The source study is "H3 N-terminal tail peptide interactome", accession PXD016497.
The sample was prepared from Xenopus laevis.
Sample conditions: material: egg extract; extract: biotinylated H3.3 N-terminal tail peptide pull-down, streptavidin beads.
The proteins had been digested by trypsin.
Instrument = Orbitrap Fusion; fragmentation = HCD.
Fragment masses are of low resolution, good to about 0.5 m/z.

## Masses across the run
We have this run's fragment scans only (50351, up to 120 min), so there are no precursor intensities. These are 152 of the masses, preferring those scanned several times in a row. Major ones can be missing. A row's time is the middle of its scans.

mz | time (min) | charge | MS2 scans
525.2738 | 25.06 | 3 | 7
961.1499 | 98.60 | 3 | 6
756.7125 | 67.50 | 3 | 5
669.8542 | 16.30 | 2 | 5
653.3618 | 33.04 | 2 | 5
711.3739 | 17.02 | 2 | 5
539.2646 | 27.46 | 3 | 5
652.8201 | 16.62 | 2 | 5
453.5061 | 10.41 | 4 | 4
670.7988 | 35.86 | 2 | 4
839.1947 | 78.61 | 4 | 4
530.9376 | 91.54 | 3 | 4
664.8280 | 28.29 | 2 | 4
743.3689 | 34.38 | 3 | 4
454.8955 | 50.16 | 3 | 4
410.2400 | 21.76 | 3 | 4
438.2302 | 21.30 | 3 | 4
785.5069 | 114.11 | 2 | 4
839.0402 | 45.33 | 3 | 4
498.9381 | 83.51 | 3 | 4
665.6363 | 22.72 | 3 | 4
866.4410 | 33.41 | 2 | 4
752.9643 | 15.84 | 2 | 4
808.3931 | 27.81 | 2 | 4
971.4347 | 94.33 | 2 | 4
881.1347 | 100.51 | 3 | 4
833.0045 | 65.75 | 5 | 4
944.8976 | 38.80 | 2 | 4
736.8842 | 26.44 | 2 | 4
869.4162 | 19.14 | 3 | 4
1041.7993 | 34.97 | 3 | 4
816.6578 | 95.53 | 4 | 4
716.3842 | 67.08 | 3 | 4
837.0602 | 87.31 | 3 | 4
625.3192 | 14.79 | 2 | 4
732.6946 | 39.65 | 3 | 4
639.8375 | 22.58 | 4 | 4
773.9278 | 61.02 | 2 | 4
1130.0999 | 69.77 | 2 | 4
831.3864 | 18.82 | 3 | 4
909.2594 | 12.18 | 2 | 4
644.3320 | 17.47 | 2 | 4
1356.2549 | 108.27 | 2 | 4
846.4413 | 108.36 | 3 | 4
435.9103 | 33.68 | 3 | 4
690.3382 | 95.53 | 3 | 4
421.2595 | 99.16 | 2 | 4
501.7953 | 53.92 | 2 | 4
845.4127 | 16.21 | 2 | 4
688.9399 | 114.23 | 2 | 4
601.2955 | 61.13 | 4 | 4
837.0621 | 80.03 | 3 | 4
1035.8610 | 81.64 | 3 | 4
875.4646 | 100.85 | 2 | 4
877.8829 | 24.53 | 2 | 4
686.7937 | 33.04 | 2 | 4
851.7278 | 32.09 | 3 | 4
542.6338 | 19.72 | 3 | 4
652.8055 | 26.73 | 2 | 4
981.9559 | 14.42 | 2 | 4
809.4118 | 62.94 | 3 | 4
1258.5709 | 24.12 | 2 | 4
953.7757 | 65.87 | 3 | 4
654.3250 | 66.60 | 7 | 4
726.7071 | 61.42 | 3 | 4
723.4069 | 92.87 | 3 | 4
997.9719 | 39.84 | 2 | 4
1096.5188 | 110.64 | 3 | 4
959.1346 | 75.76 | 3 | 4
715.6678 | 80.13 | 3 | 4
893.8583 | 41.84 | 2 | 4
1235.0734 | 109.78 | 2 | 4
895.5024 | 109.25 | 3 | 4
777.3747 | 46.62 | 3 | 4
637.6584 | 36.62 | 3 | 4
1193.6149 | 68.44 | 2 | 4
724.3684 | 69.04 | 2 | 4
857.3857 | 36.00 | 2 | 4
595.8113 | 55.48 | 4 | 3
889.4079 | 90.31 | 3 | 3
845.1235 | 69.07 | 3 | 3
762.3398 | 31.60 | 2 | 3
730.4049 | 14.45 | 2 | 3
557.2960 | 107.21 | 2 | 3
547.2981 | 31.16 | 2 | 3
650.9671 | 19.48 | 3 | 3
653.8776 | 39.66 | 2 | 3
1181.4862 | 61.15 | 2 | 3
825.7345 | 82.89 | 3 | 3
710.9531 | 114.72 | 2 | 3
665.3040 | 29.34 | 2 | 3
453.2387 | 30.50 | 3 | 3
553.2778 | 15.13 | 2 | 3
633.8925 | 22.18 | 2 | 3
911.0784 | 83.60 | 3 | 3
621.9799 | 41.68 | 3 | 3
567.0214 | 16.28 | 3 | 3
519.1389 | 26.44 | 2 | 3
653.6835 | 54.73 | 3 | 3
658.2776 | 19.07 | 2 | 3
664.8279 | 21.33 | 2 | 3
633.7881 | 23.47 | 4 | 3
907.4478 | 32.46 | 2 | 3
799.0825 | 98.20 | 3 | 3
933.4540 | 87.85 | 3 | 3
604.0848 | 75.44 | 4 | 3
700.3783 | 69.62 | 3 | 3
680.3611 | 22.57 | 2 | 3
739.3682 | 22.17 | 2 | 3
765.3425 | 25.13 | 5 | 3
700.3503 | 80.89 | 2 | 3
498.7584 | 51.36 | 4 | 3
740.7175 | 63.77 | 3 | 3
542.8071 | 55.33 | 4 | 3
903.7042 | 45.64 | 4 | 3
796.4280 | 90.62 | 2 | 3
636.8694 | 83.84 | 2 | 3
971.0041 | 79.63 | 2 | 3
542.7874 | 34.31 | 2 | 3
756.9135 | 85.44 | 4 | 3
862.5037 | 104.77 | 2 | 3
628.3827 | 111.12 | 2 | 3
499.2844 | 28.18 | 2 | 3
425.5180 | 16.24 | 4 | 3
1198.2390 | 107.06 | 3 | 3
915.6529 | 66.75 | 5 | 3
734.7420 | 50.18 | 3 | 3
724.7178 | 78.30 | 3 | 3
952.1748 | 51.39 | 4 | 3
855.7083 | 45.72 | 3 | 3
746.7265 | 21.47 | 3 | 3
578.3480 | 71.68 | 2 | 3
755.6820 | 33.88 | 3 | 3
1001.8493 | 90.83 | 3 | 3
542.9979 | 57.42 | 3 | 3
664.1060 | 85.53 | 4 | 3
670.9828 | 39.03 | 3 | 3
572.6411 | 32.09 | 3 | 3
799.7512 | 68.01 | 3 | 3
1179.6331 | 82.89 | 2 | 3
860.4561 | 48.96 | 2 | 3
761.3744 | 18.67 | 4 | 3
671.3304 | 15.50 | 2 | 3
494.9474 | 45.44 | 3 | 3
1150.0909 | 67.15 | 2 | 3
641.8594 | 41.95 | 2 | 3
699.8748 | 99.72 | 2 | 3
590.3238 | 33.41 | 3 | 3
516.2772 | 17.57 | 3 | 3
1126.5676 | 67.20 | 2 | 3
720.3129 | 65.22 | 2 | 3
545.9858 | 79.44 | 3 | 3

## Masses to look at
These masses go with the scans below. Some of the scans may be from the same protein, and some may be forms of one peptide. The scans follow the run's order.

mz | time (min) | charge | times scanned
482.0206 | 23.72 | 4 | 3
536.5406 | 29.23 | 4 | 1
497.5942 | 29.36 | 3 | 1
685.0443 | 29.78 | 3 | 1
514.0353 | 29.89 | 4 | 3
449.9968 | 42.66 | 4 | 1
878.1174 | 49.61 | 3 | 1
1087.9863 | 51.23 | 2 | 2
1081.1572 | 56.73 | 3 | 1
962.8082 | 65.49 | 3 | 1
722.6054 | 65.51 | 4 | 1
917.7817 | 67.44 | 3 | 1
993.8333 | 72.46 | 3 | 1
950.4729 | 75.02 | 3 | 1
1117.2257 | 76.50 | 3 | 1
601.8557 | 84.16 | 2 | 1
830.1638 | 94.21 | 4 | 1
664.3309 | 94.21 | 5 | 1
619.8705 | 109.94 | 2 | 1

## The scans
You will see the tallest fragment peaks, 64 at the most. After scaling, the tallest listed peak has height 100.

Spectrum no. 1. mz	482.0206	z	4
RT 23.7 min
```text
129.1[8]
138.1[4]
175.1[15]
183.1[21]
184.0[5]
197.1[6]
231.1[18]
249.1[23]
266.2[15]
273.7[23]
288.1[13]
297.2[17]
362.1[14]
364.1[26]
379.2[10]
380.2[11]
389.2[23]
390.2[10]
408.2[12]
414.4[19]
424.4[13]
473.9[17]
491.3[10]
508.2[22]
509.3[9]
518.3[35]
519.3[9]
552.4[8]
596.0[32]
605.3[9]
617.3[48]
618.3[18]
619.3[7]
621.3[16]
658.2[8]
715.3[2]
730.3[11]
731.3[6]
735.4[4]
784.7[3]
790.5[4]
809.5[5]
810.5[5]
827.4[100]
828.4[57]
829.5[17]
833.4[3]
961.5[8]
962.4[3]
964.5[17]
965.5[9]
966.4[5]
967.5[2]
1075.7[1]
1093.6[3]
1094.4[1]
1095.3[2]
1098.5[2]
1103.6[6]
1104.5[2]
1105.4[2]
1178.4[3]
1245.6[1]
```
Peak identities: 175.1 y1 +R; 288.1 y2 +L; 389.2 y3 +T; 518.3 y4 +E; 617.3 y5 +V; 730.3 y6 +I; 827.4 y7 +P; 414.4 y7²⁺; 964.5 y8 +H; 1093.6 y9 +E; 596.0 y10²⁺ +P; 266.2 b2 +KH; 379.2 b3 +L; 508.2 b4 +E; 621.3 b5 +I; 735.4 b6 +N; 961.5 b8 +PE; 1098.5 b9 +H; 809.5 y7-H2O; 249.1 b2-NH3; 362.1 b3-NH3; 491.3 b4-NH3; 509.3 b4 isotope; 519.3 y4 isotope; 618.3 y5 isotope; 731.3 y6 isotope; 828.4 y7 isotope; 962.4 b8 isotope; 965.5 y8 isotope; 1094.4 y9 isotope
Likeliest peptide: KHLEINPEHPIVETLR (99%)
Protein: Heat shock cognate protein HSP 90-beta (hsp90ab1, Q6AZV1)

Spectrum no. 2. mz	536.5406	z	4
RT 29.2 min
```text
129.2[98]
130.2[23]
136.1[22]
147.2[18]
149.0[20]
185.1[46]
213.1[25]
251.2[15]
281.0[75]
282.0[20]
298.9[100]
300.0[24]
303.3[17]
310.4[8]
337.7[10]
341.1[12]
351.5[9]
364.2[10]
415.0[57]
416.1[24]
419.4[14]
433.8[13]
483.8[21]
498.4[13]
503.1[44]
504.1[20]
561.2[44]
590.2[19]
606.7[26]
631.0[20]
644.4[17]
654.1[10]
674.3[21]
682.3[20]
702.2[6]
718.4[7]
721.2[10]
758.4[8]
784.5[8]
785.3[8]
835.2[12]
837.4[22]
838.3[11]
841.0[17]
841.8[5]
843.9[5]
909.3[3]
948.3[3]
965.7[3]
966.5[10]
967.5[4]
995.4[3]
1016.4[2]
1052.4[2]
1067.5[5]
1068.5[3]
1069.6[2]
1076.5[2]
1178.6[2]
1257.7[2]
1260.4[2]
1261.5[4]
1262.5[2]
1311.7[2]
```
Peak identities: 303.3 y2 +KR; 561.2 y4 +EE; 281.0 y4²⁺; 674.3 y5 +L; 337.7 y5²⁺; 837.4 y6 +Y; 419.4 y6²⁺; 966.5 y7 +E; 483.8 y7²⁺; 1067.5 y8 +T; 784.5 y12²⁺; 841.0 y13²⁺ +L; 909.3 y14²⁺ +H; 606.7 y14³⁺; 644.4 y15³⁺ +L; 682.3 y16³⁺ +I; 213.1 b2 +VI; 1076.5 b9; 654.1 b11²⁺ +TE; 185.1 a2; 136.1 imm. Y; 838.3 y6 isotope; 967.5 y7 isotope; 1068.5 y8 isotope
Likeliest peptide: VILHLKEDQTEYLEEKR (99%)
Protein: Heat shock cognate protein HSP 90-beta (hsp90ab1, Q6AZV1)

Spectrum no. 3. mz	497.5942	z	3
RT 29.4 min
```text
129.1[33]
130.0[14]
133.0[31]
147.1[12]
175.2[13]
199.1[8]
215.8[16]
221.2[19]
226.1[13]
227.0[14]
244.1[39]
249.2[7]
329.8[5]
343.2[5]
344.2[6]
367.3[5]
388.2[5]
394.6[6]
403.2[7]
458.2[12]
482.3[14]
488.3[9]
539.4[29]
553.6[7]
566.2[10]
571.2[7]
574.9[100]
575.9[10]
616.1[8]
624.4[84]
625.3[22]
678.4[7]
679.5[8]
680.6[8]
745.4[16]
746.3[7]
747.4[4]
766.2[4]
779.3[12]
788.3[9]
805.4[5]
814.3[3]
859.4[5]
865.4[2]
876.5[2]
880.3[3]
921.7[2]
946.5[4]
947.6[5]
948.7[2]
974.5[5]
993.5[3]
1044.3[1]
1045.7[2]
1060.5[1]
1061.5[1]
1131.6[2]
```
Peak identities: 175.2 y1 +R; 215.8 y3²⁺ +RV; 329.8 y5²⁺ +VE; 805.4 y6 +F; 403.2 y6²⁺; 876.5 y7 +A; 482.3 y8²⁺ +S; 539.4 y9²⁺ +N; 574.9 y10²⁺ +A; 624.4 y11²⁺ +V; 244.1 b2 +DQ; 343.2 b3 +V; 1061.5 b10; 946.5 y8-NH3; 1131.6 y10-NH3; 679.5 y12-H2O²⁺; 226.1 b2-H2O; 227.0 b2-NH3; 458.2 b9-H2O²⁺ or b9-NH3²⁺; 566.2 y10-H2O²⁺ or y10-NH3²⁺
Likeliest peptide: DQVANSAFVERVR (99%)
Protein: Heat shock cognate protein HSP 90-beta (hsp90ab1, Q6AZV1)

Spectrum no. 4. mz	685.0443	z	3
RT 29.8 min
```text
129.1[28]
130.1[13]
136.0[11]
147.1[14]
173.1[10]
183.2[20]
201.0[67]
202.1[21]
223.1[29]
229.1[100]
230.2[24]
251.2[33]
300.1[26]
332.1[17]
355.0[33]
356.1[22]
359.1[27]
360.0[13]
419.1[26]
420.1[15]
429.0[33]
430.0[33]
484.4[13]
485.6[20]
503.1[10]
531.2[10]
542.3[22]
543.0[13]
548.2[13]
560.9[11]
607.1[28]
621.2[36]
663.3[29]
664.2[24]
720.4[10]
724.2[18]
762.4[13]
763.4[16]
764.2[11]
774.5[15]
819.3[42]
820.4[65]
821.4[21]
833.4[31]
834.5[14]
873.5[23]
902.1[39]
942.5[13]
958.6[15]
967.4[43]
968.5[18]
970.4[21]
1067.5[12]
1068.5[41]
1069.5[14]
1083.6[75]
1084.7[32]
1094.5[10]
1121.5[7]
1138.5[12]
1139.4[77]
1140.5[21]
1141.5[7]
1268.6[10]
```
Peak identities: 147.1 y1 +K; 774.5 y6; 873.5 y7 +V; 1083.6 y9 +PI; 542.3 y9²⁺; 724.2 y12²⁺ +PEH; 902.1 y15²⁺ +EIN; 958.6 y16²⁺ +L; 251.2 b2 +HL; 607.1 b5 +EIN; 833.4 b7 +PE; 970.4 b8 +H; 1067.5 b9 +P; 129.1 y1-H2O; 223.1 a2; 485.6 b8²⁺ or y8-NH3²⁺; 834.5 b7 isotope; 1084.7 y9 isotope
Likeliest peptide: HLEINPEHPIVETLRQK (99%)
Protein: Heat shock cognate protein HSP 90-beta (hsp90ab1, Q6AZV1)

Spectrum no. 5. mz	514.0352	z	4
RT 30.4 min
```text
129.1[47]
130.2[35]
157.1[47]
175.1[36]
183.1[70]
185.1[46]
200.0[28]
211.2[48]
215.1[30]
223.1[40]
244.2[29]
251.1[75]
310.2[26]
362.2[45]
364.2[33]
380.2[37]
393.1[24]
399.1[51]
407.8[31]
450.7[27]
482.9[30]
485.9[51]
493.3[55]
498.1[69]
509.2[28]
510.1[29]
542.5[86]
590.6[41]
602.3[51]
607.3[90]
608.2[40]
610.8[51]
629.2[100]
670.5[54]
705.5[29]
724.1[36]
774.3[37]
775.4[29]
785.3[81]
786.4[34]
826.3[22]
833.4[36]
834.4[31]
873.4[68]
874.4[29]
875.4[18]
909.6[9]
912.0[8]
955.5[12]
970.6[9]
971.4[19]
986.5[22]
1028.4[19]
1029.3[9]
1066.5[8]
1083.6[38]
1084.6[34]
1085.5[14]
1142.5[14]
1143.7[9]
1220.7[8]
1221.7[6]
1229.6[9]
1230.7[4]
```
The same neutral mass as scan 4, in a different charge state. Shared peaks include scan 4's b2, b5, b7, y6, y7, y9, y9²⁺ and y12²⁺.
Peak identities: 774.3 y6; 873.4 y7 +V; 986.5 y8 +I; 1083.6 y9 +P; 542.5 y9²⁺; 1220.7 y10 +H; 610.8 y10²⁺; 407.8 y10³⁺; 450.7 y11³⁺ +E; 724.1 y12²⁺ +P; 482.9 y12³⁺; 251.1 b2 +HL; 380.2 b3 +E; 493.3 b4 +I; 607.3 b5 +N; 833.4 b7 +PE; 485.9 b8²⁺ +H; 590.6 b10²⁺ +PI; 1066.5 y9-NH3; 223.1 a2; 362.2 y9³⁺ or b3-H2O; 608.2 b5 isotope; 874.4 y7 isotope; 1221.7 y10 isotope
Likeliest peptide: HLEINPEHPIVETLRQK (99%)
Protein: Heat shock cognate protein HSP 90-beta (hsp90ab1, Q6AZV1)

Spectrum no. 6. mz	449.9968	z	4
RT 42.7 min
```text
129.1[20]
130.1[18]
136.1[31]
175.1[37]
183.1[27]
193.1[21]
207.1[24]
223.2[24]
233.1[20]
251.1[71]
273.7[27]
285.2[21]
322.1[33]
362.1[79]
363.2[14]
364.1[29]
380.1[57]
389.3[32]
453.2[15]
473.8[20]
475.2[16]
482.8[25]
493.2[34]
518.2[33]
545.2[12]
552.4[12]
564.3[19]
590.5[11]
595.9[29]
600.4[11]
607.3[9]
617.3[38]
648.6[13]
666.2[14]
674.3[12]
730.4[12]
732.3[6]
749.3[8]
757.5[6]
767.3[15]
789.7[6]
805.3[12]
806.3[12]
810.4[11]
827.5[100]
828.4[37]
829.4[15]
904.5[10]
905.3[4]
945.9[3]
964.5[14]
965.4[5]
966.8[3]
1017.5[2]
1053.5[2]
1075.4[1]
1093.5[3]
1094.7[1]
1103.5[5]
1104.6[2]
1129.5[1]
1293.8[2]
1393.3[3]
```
Relative to scan 1, this peptide measures about 128.10 Da lighter. The peaks in common include scan 1's y3, y4, y5, y6, y7, y8, y9 and y10²⁺. Shifted by that mass: that scan's b3 to 251.1 (b2 here), b4 to 380.1 (b3 here), b5 to 493.2 (b4 here), b6 to 607.3 (b5 here).
Peak identities: 175.1 y1 +R; 389.3 y3 +TL; 518.2 y4 +E; 617.3 y5 +V; 730.4 y6 +I; 827.5 y7 +P; 964.5 y8 +H; 482.8 y8²⁺; 322.1 y8³⁺; 1093.5 y9 +E; 595.9 y10²⁺ +P; 251.1 b2 +HL; 380.1 b3 +E; 493.2 b4 +I; 607.3 b5 +N; 600.4 y5-NH3; 233.1 b2-H2O; 362.1 b3-H2O; 475.2 b4-H2O; 223.2 a2; 363.2 b3-H2O isotope; 828.4 y7 isotope; 965.4 y8 isotope; 1094.7 y9 isotope
Likeliest peptide: HLEINPEHPIVETLR (99%)
Protein: Heat shock cognate protein HSP 90-beta (hsp90ab1, Q6AZV1)

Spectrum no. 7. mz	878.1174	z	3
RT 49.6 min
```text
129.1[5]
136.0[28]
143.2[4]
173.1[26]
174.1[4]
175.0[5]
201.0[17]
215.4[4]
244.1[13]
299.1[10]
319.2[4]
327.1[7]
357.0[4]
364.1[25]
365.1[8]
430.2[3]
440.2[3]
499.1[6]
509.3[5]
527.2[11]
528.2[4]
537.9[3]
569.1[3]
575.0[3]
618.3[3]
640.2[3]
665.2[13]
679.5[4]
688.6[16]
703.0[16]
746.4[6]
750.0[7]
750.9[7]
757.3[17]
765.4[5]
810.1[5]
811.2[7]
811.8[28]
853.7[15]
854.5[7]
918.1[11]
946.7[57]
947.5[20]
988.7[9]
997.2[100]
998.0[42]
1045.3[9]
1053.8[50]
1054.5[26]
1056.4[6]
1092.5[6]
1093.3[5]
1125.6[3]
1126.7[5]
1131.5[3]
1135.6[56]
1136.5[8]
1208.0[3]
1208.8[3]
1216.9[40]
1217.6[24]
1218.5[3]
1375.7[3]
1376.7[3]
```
Peak identities: 175.0 y1 +R; 430.2 y3 +RV; 1375.7 y12; 688.6 y12²⁺; 810.1 y14²⁺ +KD; 853.7 y15²⁺ +S; 918.1 y16²⁺ +E; 946.7 y17²⁺ +G; 997.2 y18²⁺ +T; 665.2 y18³⁺; 1053.8 y19²⁺ +I; 703.0 y19³⁺; 757.3 y20³⁺ +Y; 1216.9 y21²⁺ +Y; 201.0 b2 +SI; 364.1 b3 +Y; 527.2 b4 +Y; 640.2 b5 +I; 1131.5 y10-NH3; 509.3 b4-H2O; 1125.6 b10-NH3; 173.1 a2; 136.0 imm. Y; 365.1 b3 isotope; 528.2 b4 isotope; 1376.7 y12 isotope
Likeliest peptide: SIYYITGESKDQVANSAFVERVR (99%)
Protein: Heat shock cognate protein HSP 90-beta (hsp90ab1, Q6AZV1)

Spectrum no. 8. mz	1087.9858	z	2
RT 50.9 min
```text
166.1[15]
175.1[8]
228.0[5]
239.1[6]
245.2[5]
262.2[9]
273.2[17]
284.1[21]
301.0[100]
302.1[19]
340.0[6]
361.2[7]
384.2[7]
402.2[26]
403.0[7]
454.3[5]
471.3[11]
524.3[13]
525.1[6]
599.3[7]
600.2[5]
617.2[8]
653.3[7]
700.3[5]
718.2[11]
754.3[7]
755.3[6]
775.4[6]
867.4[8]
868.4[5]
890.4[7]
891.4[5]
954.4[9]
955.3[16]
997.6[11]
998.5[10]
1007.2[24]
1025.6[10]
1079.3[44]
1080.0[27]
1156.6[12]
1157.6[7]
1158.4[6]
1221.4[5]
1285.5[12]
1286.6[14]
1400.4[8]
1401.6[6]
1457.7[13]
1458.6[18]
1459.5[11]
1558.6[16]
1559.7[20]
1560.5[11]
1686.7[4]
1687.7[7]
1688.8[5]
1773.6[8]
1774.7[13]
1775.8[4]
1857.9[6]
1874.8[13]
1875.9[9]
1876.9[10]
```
Peak identities: 175.1 y1 +R; 262.2 y2 +S; 361.2 y3 +V; 524.3 y4 +Y; 653.3 y5 +E; 754.3 y6 +T; 867.4 y7 +L; 954.4 y8 +S; 1025.6 y9 +A; 1156.6 y10 +M; 1285.5 y11 +E; 1457.7 y13 +GD; 1558.6 y14 +T; 1686.7 y15 +Q; 1773.6 y16 +S; 1874.8 y17 +T; 301.0 b2 +YH; 402.2 b3 +T; 617.2 b5 +SQ; 718.2 b6 +T; 775.4 b7 +G; 890.4 b8 +D; 1221.4 b11 +EMA; 245.2 y2-NH3; 1857.9 y17-NH3; 997.6 y18-H2O²⁺; 284.1 b2-NH3; 384.2 b3-H2O; 471.3 b4-H2O; 599.3 b5-H2O; 700.3 b6-H2O; 273.2 a2; 1079.3 p-H2O²⁺; 403.0 b3 isotope; 868.4 y7 isotope; 891.4 b8 isotope; 1157.6 y10 isotope; 1875.9 y17 isotope
Likeliest peptide: YHTSQTGDEMASLTEYVSR (99%)
Protein: Heat shock cognate protein HSP 90-beta (hsp90ab1, Q6AZV1)

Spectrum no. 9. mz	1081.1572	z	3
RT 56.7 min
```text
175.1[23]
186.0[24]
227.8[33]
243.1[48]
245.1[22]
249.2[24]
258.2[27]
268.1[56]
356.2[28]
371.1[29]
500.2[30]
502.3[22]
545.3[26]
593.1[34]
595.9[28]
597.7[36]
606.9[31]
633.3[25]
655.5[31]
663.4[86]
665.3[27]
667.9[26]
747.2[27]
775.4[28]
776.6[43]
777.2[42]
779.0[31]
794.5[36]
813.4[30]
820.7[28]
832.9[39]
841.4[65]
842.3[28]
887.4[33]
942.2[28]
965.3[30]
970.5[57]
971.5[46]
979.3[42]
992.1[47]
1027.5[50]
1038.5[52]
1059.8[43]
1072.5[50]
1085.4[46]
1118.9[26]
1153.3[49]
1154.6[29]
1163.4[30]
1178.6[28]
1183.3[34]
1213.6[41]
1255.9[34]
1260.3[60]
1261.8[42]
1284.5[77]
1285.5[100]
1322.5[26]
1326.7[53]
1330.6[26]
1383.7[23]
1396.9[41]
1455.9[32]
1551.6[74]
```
Peak identities: 665.3 y5; 794.5 y6 +E; 1038.5 y8 +ED; 1153.3 y9 +D; 1284.5 y10 +M; 1383.7 y11 +V; 1551.6 y13 +PA; 776.6 y13²⁺; 841.4 b8; 970.5 b9 +E; 1027.5 b10 +G; 606.9 b12²⁺ +GQ; 663.4 b13²⁺ +L; 979.3 b19²⁺; 258.2 y2-NH3; 842.3 b8 isotope
Likeliest peptide: VQRSEAGIEGGQLYDSPAVMDEDEENFQK (90%)
Protein: ubiquitinyl hydrolase 1 (atxn3.S, A0A8J0TNF7)

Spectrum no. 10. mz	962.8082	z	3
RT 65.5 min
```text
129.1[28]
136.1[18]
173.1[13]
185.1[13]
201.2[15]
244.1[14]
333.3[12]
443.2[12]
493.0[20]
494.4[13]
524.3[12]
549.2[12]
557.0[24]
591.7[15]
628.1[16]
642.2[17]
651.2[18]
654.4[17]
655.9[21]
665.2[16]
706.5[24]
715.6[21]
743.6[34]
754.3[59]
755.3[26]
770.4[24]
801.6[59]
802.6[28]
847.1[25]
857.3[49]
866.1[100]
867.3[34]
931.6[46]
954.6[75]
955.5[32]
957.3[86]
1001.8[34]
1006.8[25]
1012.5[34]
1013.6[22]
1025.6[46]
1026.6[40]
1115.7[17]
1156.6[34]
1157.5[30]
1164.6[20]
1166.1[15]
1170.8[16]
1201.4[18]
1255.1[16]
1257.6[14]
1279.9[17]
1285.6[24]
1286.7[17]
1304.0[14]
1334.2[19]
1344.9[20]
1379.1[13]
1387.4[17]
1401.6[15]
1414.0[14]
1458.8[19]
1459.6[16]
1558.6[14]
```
Compared with scan 8, the neutral mass is about 711.45 Da heavier. Recurring here: scan 8's y4, y6, y7, y8, y9, y10, y11 and y14. Shifted by that mass: scan 8's b2 to 1012.5 (b8 here).
Peak identities: 524.3 y4; 754.3 y6 +TE; 867.3 y7 +L; 954.6 y8 +S; 1025.6 y9 +A; 1156.6 y10 +M; 1285.6 y11 +E; 1558.6 y14 +TGD; 1006.8 y18²⁺; 1166.1 y20²⁺ +RY; 1387.4 y24²⁺; 201.2 b2 +LS; 443.2 b4 +EL; 1012.5 b8; 715.6 b12²⁺; 801.6 b14²⁺ +GD; 866.1 b15²⁺ +E; 931.6 b16²⁺ +M; 244.1 y2-H2O; 706.5 b12-H2O²⁺; 1001.8 b18-H2O²⁺; 173.1 a2; 1255.1 b22-NH3²⁺ or b22-H2O²⁺; 136.1 imm. Y; 755.3 y6 isotope; 955.5 y8 isotope; 1013.6 b8 isotope; 1157.5 y10 isotope; 1286.7 y11 isotope
Likeliest peptide: LSELLRYHTSQTGDEMASLTEYVSR (90%)
Protein: Heat shock cognate protein HSP 90-beta (hsp90ab1, Q6AZV1)

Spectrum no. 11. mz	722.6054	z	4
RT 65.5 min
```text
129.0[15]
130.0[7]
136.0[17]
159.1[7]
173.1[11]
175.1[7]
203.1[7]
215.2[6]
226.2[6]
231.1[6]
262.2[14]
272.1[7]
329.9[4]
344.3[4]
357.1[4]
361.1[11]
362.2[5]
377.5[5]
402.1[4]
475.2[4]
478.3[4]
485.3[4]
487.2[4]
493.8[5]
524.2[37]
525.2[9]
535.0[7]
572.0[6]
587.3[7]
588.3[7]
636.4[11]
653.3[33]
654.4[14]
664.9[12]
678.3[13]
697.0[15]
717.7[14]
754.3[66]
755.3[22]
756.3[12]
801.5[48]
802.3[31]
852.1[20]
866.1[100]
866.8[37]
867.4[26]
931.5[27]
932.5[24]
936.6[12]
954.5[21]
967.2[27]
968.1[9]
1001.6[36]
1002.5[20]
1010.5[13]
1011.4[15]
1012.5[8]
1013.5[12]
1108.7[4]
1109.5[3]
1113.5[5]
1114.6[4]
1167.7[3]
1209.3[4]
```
Peak identities: 175.1 y1 +R; 262.2 y2 +S; 361.1 y3 +V; 524.2 y4 +Y; 653.3 y5 +E; 754.3 y6 +T; 867.4 y7 +L; 954.5 y8 +S; 1113.5 b9; 664.9 b11²⁺ +SQ; 801.5 b14²⁺ +TGD; 866.1 b15²⁺ +E; 931.5 b16²⁺ +M; 967.2 b17²⁺ +A; 1010.5 b18²⁺ +S; 636.4 y5-NH3; 936.6 y8-H2O; 1001.6 b18-H2O²⁺; 1108.7 b20-H2O²⁺; 173.1 a2; 136.0 imm. Y; 525.2 y4 isotope; 654.4 y5 isotope; 755.3 y6 isotope; 1114.6 b9 isotope
Likeliest peptide: LSELLRYHTSQTGDEMASLTEYVSR via the M+1 peak (99%)
Protein: Heat shock cognate protein HSP 90-beta (hsp90ab1, Q6AZV1)

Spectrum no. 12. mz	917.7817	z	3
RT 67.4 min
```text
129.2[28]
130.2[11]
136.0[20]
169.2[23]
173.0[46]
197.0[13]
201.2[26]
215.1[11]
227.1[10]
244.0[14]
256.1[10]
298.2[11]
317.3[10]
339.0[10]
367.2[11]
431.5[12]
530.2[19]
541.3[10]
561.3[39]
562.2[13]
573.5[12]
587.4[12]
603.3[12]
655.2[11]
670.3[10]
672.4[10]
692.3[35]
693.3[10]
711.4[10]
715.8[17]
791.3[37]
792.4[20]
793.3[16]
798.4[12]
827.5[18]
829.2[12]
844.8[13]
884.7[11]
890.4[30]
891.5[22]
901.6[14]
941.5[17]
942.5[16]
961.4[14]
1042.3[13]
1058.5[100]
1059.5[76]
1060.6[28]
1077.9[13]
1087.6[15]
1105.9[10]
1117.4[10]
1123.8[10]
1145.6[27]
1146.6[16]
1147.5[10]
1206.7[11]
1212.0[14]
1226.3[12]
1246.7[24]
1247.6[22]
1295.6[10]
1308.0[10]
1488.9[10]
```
Peak identities: 561.3 y5; 692.3 y6 +M; 791.3 y7 +V; 890.4 y8 +V; 1058.5 y10 +PA; 1145.6 y11 +S; 573.5 y11²⁺; 1246.7 y12 +T; 201.2 b2 +TV; 215.1 y2-NH3; 173.0 a2; 961.4 y9 or y18²⁺; 562.2 y5 isotope; 693.3 y6 isotope; 792.4 y7 isotope; 1059.5 y10 isotope; 1146.6 y11 isotope; 1247.6 y12 isotope
Likeliest peptide: TVTSQWKEEDSTLTSPAVVMPTMGR (90%)
Protein: Methylmalonate-semialdehyde/malonate-semialdehyde dehydrogenase [acylating], mitochondrial (aldh6a1.L, Q2VPL8)

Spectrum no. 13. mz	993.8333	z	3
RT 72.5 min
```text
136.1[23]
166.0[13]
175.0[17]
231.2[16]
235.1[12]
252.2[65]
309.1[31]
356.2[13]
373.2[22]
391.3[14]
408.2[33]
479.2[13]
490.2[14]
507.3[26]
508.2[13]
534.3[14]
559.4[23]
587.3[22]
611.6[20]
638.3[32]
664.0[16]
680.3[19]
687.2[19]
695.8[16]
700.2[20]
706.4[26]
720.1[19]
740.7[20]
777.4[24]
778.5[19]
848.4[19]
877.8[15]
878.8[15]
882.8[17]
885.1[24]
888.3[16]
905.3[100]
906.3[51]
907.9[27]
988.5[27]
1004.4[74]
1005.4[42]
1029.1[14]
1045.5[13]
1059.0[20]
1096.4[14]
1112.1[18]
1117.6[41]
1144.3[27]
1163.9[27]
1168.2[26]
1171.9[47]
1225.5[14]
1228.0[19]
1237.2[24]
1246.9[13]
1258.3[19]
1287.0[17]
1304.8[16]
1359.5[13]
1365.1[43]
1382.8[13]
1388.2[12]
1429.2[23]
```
Peak identities: 175.0 y1 +R; 706.4 y7; 777.4 y8 +A; 848.4 y9 +A; 905.3 y10 +G; 1004.4 y11 +V; 1117.6 y12 +L; 680.3 y14²⁺ +NQ; 687.2 y20³⁺; 1171.9 y23²⁺ +PDA; 1237.2 y24²⁺ +M; 1287.0 y25²⁺ +V; 1365.1 y27²⁺ +GV; 252.2 b2 +NH; 309.1 b3 +G; 408.2 b4 +V; 507.3 b5 +V; 638.3 b6 +M; 988.5 b18²⁺; 235.1 b2-NH3; 490.2 b5-NH3; 1029.1 b19-H2O²⁺; 559.4 y6 or y12²⁺; 906.3 y10 isotope; 1005.4 y11 isotope
Likeliest peptide: NHGVVMPDANKENTLNQLVGAAFGAAGQR (99%)
Protein: Methylmalonate-semialdehyde/malonate-semialdehyde dehydrogenase [acylating], mitochondrial (aldh6a1.L, Q2VPL8)

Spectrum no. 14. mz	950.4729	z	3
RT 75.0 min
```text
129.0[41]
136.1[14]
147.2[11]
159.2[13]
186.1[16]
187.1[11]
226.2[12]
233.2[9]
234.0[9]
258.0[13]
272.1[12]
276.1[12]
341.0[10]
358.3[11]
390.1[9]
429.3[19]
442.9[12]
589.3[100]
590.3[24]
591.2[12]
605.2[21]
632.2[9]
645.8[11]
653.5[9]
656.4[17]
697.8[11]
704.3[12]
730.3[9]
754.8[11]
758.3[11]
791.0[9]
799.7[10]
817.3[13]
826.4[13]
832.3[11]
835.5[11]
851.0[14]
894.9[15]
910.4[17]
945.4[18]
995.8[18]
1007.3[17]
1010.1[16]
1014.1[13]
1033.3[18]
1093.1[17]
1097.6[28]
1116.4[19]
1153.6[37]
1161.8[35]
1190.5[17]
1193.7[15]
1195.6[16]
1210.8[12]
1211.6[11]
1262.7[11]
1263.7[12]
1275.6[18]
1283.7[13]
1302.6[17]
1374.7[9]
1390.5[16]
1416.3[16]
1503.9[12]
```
Peak identities: 147.2 y1 +K; 276.1 y2 +E; 390.1 y4 +GG; 605.2 y6 +SK; 704.3 y7 +V; 817.3 y8 +I; 1262.7 y13; 1503.9 y15 +LQ; 1097.6 y22²⁺; 1161.8 y23²⁺ +Q; 186.1 b2 +AN; 429.3 b5 +ADG; 656.4 b7 +VQ; 730.3 b15²⁺; 258.0 y2-H2O; 129.0 y1-H2O or b3²⁺; 894.9 b19²⁺ or y18²⁺
Likeliest peptide: ANADGVQGNFSGDLLQSGGMLIVSKGGEK (99%)
Protein: Prostamide/prostaglandin F synthase (prxl2b, Q6AZG8)

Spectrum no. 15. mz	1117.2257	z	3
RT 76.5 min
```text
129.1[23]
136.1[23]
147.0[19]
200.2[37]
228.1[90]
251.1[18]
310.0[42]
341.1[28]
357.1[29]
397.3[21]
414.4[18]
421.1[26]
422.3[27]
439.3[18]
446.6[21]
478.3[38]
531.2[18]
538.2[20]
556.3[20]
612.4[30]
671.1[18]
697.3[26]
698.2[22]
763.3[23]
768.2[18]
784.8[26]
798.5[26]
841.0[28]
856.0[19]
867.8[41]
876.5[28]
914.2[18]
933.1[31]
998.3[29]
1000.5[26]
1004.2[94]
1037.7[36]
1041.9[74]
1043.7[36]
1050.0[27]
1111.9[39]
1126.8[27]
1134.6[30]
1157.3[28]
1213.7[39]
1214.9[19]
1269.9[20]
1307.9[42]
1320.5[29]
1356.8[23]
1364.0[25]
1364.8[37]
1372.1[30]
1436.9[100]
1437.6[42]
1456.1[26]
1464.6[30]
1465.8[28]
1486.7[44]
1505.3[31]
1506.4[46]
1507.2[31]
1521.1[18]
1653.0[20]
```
Peak identities: 147.0 y1 +K; 310.0 y2 +Y; 439.3 y3 +E; 538.2 y4 +V; 1364.8 y23²⁺; 1436.9 y25²⁺ +GS; 1505.3 y26²⁺ +H; 1004.2 y26³⁺; 1041.9 y27³⁺ +I; 228.1 b2 +NI; 341.1 b3 +I; 478.3 b4 +H; 784.8 b15²⁺; 841.0 b16²⁺ +I; 876.5 b17²⁺ +A; 933.1 b18²⁺ +L; 1456.1 b26²⁺; 1521.1 b27²⁺ +E; 129.1 y1-H2O; 421.1 y3-H2O; 422.3 y3-NH3; 763.3 y6-NH3; 200.2 a2; 136.1 imm. Y
Likeliest peptide: NIIHGSDSVDSANKEIALWFKDEELVEYK (90%)
Protein: Nucleoside diphosphate kinase A2 (P70011)

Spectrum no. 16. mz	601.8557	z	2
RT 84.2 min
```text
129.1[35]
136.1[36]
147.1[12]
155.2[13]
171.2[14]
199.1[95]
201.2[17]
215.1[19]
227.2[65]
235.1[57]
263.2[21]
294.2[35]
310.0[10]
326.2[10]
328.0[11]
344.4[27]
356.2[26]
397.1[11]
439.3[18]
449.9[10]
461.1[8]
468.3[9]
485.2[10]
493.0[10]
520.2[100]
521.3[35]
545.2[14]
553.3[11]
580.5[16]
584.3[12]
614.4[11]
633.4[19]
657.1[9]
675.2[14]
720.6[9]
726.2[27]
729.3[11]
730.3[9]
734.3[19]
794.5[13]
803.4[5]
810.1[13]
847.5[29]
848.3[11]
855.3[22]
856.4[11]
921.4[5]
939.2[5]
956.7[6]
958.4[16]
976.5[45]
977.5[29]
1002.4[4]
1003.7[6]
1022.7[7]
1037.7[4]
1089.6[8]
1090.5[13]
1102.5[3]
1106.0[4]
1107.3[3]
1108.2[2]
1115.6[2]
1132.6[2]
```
Peak identities: 147.1 y1 +K; 294.2 y2 +F; 520.2 y4 +PE; 633.4 y5 +I; 734.3 y6 +T; 847.5 y7 +L; 976.5 y8 +E; 1089.6 y9 +L; 545.2 y9²⁺; 227.2 b2 +IL; 356.2 b3 +E; 129.1 y1-H2O; 958.4 y8-H2O; 199.1 a2; 521.3 y4 isotope; 848.3 y7 isotope; 977.5 y8 isotope
Likeliest peptide: ILELTIPEFK (99%)
Protein: COMM domain-containing protein 6 (commd6, Q05AV1)

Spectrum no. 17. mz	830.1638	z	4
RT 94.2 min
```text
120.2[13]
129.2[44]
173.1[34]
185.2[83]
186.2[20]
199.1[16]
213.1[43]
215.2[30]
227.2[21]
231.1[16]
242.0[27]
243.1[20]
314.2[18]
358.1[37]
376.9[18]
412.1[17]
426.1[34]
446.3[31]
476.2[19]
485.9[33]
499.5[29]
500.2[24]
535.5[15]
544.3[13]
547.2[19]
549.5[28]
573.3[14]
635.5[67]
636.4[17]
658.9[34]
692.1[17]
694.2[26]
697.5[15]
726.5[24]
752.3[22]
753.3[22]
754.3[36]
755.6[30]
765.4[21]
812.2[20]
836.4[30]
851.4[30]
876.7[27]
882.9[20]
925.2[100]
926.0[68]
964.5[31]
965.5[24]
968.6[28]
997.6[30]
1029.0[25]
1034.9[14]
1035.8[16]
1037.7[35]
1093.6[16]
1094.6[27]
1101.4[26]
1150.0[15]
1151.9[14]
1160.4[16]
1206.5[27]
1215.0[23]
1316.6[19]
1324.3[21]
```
Peak identities: 476.2 y4; 547.2 y5 +A; 694.2 y6 +F; 765.4 y7 +A; 836.4 y8 +A; 964.5 y9 +K; 755.6 y14²⁺; 812.2 y15²⁺ +I; 876.7 y16²⁺ +E; 925.2 y17²⁺ +P; 968.6 y18²⁺ +S; 1160.4 y22²⁺; 752.3 b6; 376.9 b6²⁺; 851.4 b7 +V; 426.1 b7²⁺; 549.5 b9²⁺ +FV; 635.5 b11²⁺ +GD; 692.1 b12²⁺ +L; 199.1 b2-NH3; 120.2 imm. F; 965.5 y9 isotope
Likeliest peptide: SQDHFHVFVGDLSPEITTDDIKAAFAPFGR (99%)
Protein: a variant or close relative of RRM domain-containing protein (XELAEV_18020360mg, A0A974HQY0)

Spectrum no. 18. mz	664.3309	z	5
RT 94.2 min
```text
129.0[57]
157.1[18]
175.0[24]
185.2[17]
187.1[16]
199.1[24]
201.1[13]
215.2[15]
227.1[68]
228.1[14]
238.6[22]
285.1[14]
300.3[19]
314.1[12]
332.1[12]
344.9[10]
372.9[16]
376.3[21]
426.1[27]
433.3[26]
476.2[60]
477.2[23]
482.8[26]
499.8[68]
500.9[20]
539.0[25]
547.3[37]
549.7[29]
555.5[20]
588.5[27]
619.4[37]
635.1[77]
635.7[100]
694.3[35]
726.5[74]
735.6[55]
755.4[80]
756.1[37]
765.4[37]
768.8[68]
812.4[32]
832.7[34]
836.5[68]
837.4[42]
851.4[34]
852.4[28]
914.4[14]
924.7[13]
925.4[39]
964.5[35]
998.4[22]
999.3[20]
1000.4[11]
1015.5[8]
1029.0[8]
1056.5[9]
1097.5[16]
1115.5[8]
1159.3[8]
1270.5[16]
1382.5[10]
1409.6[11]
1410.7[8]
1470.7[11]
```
Same neutral mass as scan 17, in a different charge state and at about the same time. Recurring here: that scan's y4, y5, y6, y7, y8, y9, y14²⁺ and y17²⁺.
Peak identities: 175.0 y1 +R; 476.2 y4 +PFG; 238.6 y4²⁺; 547.3 y5 +A; 694.3 y6 +F; 765.4 y7 +A; 836.5 y8 +A; 964.5 y9 +K; 482.8 y9²⁺; 755.4 y14²⁺; 925.4 y17²⁺ +PEI; 851.4 b7; 426.1 b7²⁺; 998.4 b8 +F; 499.8 b8²⁺; 1097.5 b9 +V; 635.7 b11²⁺ +GD; 1382.5 b12 +L; 735.6 b13²⁺ +S; 1470.7 b27²⁺; 157.1 y1-H2O; 199.1 b2-NH3; 314.1 b3-NH3; 477.2 y4 isotope; 837.4 y8 isotope
Likeliest peptide: SQDHFHVFVGDLSPEITTDDIKAAFAPFGR (99%)
Protein: a variant or close relative of RRM domain-containing protein (XELAEV_18020360mg, A0A974HQY0)

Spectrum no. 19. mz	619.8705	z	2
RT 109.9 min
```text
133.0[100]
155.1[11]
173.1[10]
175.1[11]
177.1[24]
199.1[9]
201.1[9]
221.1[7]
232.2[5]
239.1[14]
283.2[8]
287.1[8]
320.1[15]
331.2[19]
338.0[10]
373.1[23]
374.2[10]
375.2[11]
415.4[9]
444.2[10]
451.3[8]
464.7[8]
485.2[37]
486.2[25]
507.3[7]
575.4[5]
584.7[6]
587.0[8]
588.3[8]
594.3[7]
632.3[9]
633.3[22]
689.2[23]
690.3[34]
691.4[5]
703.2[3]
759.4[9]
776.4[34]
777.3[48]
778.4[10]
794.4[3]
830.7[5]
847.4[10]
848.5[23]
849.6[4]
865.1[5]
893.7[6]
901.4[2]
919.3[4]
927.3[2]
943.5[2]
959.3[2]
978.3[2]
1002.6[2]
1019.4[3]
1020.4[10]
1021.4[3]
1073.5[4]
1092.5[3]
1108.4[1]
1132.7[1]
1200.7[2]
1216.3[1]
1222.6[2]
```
Peak identities: no ion series assigned
Likeliest peptide: no peptide assigned

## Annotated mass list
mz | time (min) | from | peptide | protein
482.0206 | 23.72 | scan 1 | KHLEINPEHPIVETLR | hsp90ab1
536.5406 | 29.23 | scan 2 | VILHLKEDQTEYLEEKR | hsp90ab1
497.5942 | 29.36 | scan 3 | DQVANSAFVERVR | hsp90ab1
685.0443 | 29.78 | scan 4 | HLEINPEHPIVETLRQK | hsp90ab1
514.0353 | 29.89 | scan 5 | HLEINPEHPIVETLRQK | hsp90ab1
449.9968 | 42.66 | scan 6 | HLEINPEHPIVETLR | hsp90ab1
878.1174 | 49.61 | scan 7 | SIYYITGESKDQVANSAFVERVR | hsp90ab1
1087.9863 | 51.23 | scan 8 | YHTSQTGDEMASLTEYVSR | hsp90ab1
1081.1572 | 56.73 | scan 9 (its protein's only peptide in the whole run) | VQRSEAGIEGGQLYDSPAVMDEDEENFQK | atxn3.S (rests on one peptide)
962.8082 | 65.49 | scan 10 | LSELLRYHTSQTGDEMASLTEYVSR | hsp90ab1
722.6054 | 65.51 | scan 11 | LSELLRYHTSQTGDEMASLTEYVSR via the M+1 peak | hsp90ab1
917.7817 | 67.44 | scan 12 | TVTSQWKEEDSTLTSPAVVMPTMGR | aldh6a1.L
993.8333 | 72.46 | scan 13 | NHGVVMPDANKENTLNQLVGAAFGAAGQR | aldh6a1.L
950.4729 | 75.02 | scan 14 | ANADGVQGNFSGDLLQSGGMLIVSKGGEK | prxl2b
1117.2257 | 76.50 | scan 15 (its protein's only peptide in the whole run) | NIIHGSDSVDSANKEIALWFKDEELVEYK | Nucleoside diphosphate kinase A2 (P70011) (rests on one peptide)
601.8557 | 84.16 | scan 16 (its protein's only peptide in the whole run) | ILELTIPEFK | commd6 (rests on one peptide)
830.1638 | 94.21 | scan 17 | SQDHFHVFVGDLSPEITTDDIKAAFAPFGR | a variant or close relative of RRM domain-containing protein (A0A974HQY0)
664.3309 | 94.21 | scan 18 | SQDHFHVFVGDLSPEITTDDIKAAFAPFGR | a variant or close relative of RRM domain-containing protein (A0A974HQY0)
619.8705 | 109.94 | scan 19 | unassigned | -

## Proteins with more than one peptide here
- Scans 1, 2, 3, 4, 5, 6, 7, 8, 10 and 11: 8 peptides of Heat shock cognate protein HSP 90-beta (hsp90ab1, Q6AZV1). These scans cover residues 181-197, 449-473, 480-502 and 622-639 of its 722 residues.
- Scans 12 and 13: 2 peptides of Methylmalonate-semialdehyde/malonate-semialdehyde dehydrogenase [acylating], mitochondrial (aldh6a1.L, Q2VPL8). These scans cover residues 276-304 and 499-523 of its 523 residues.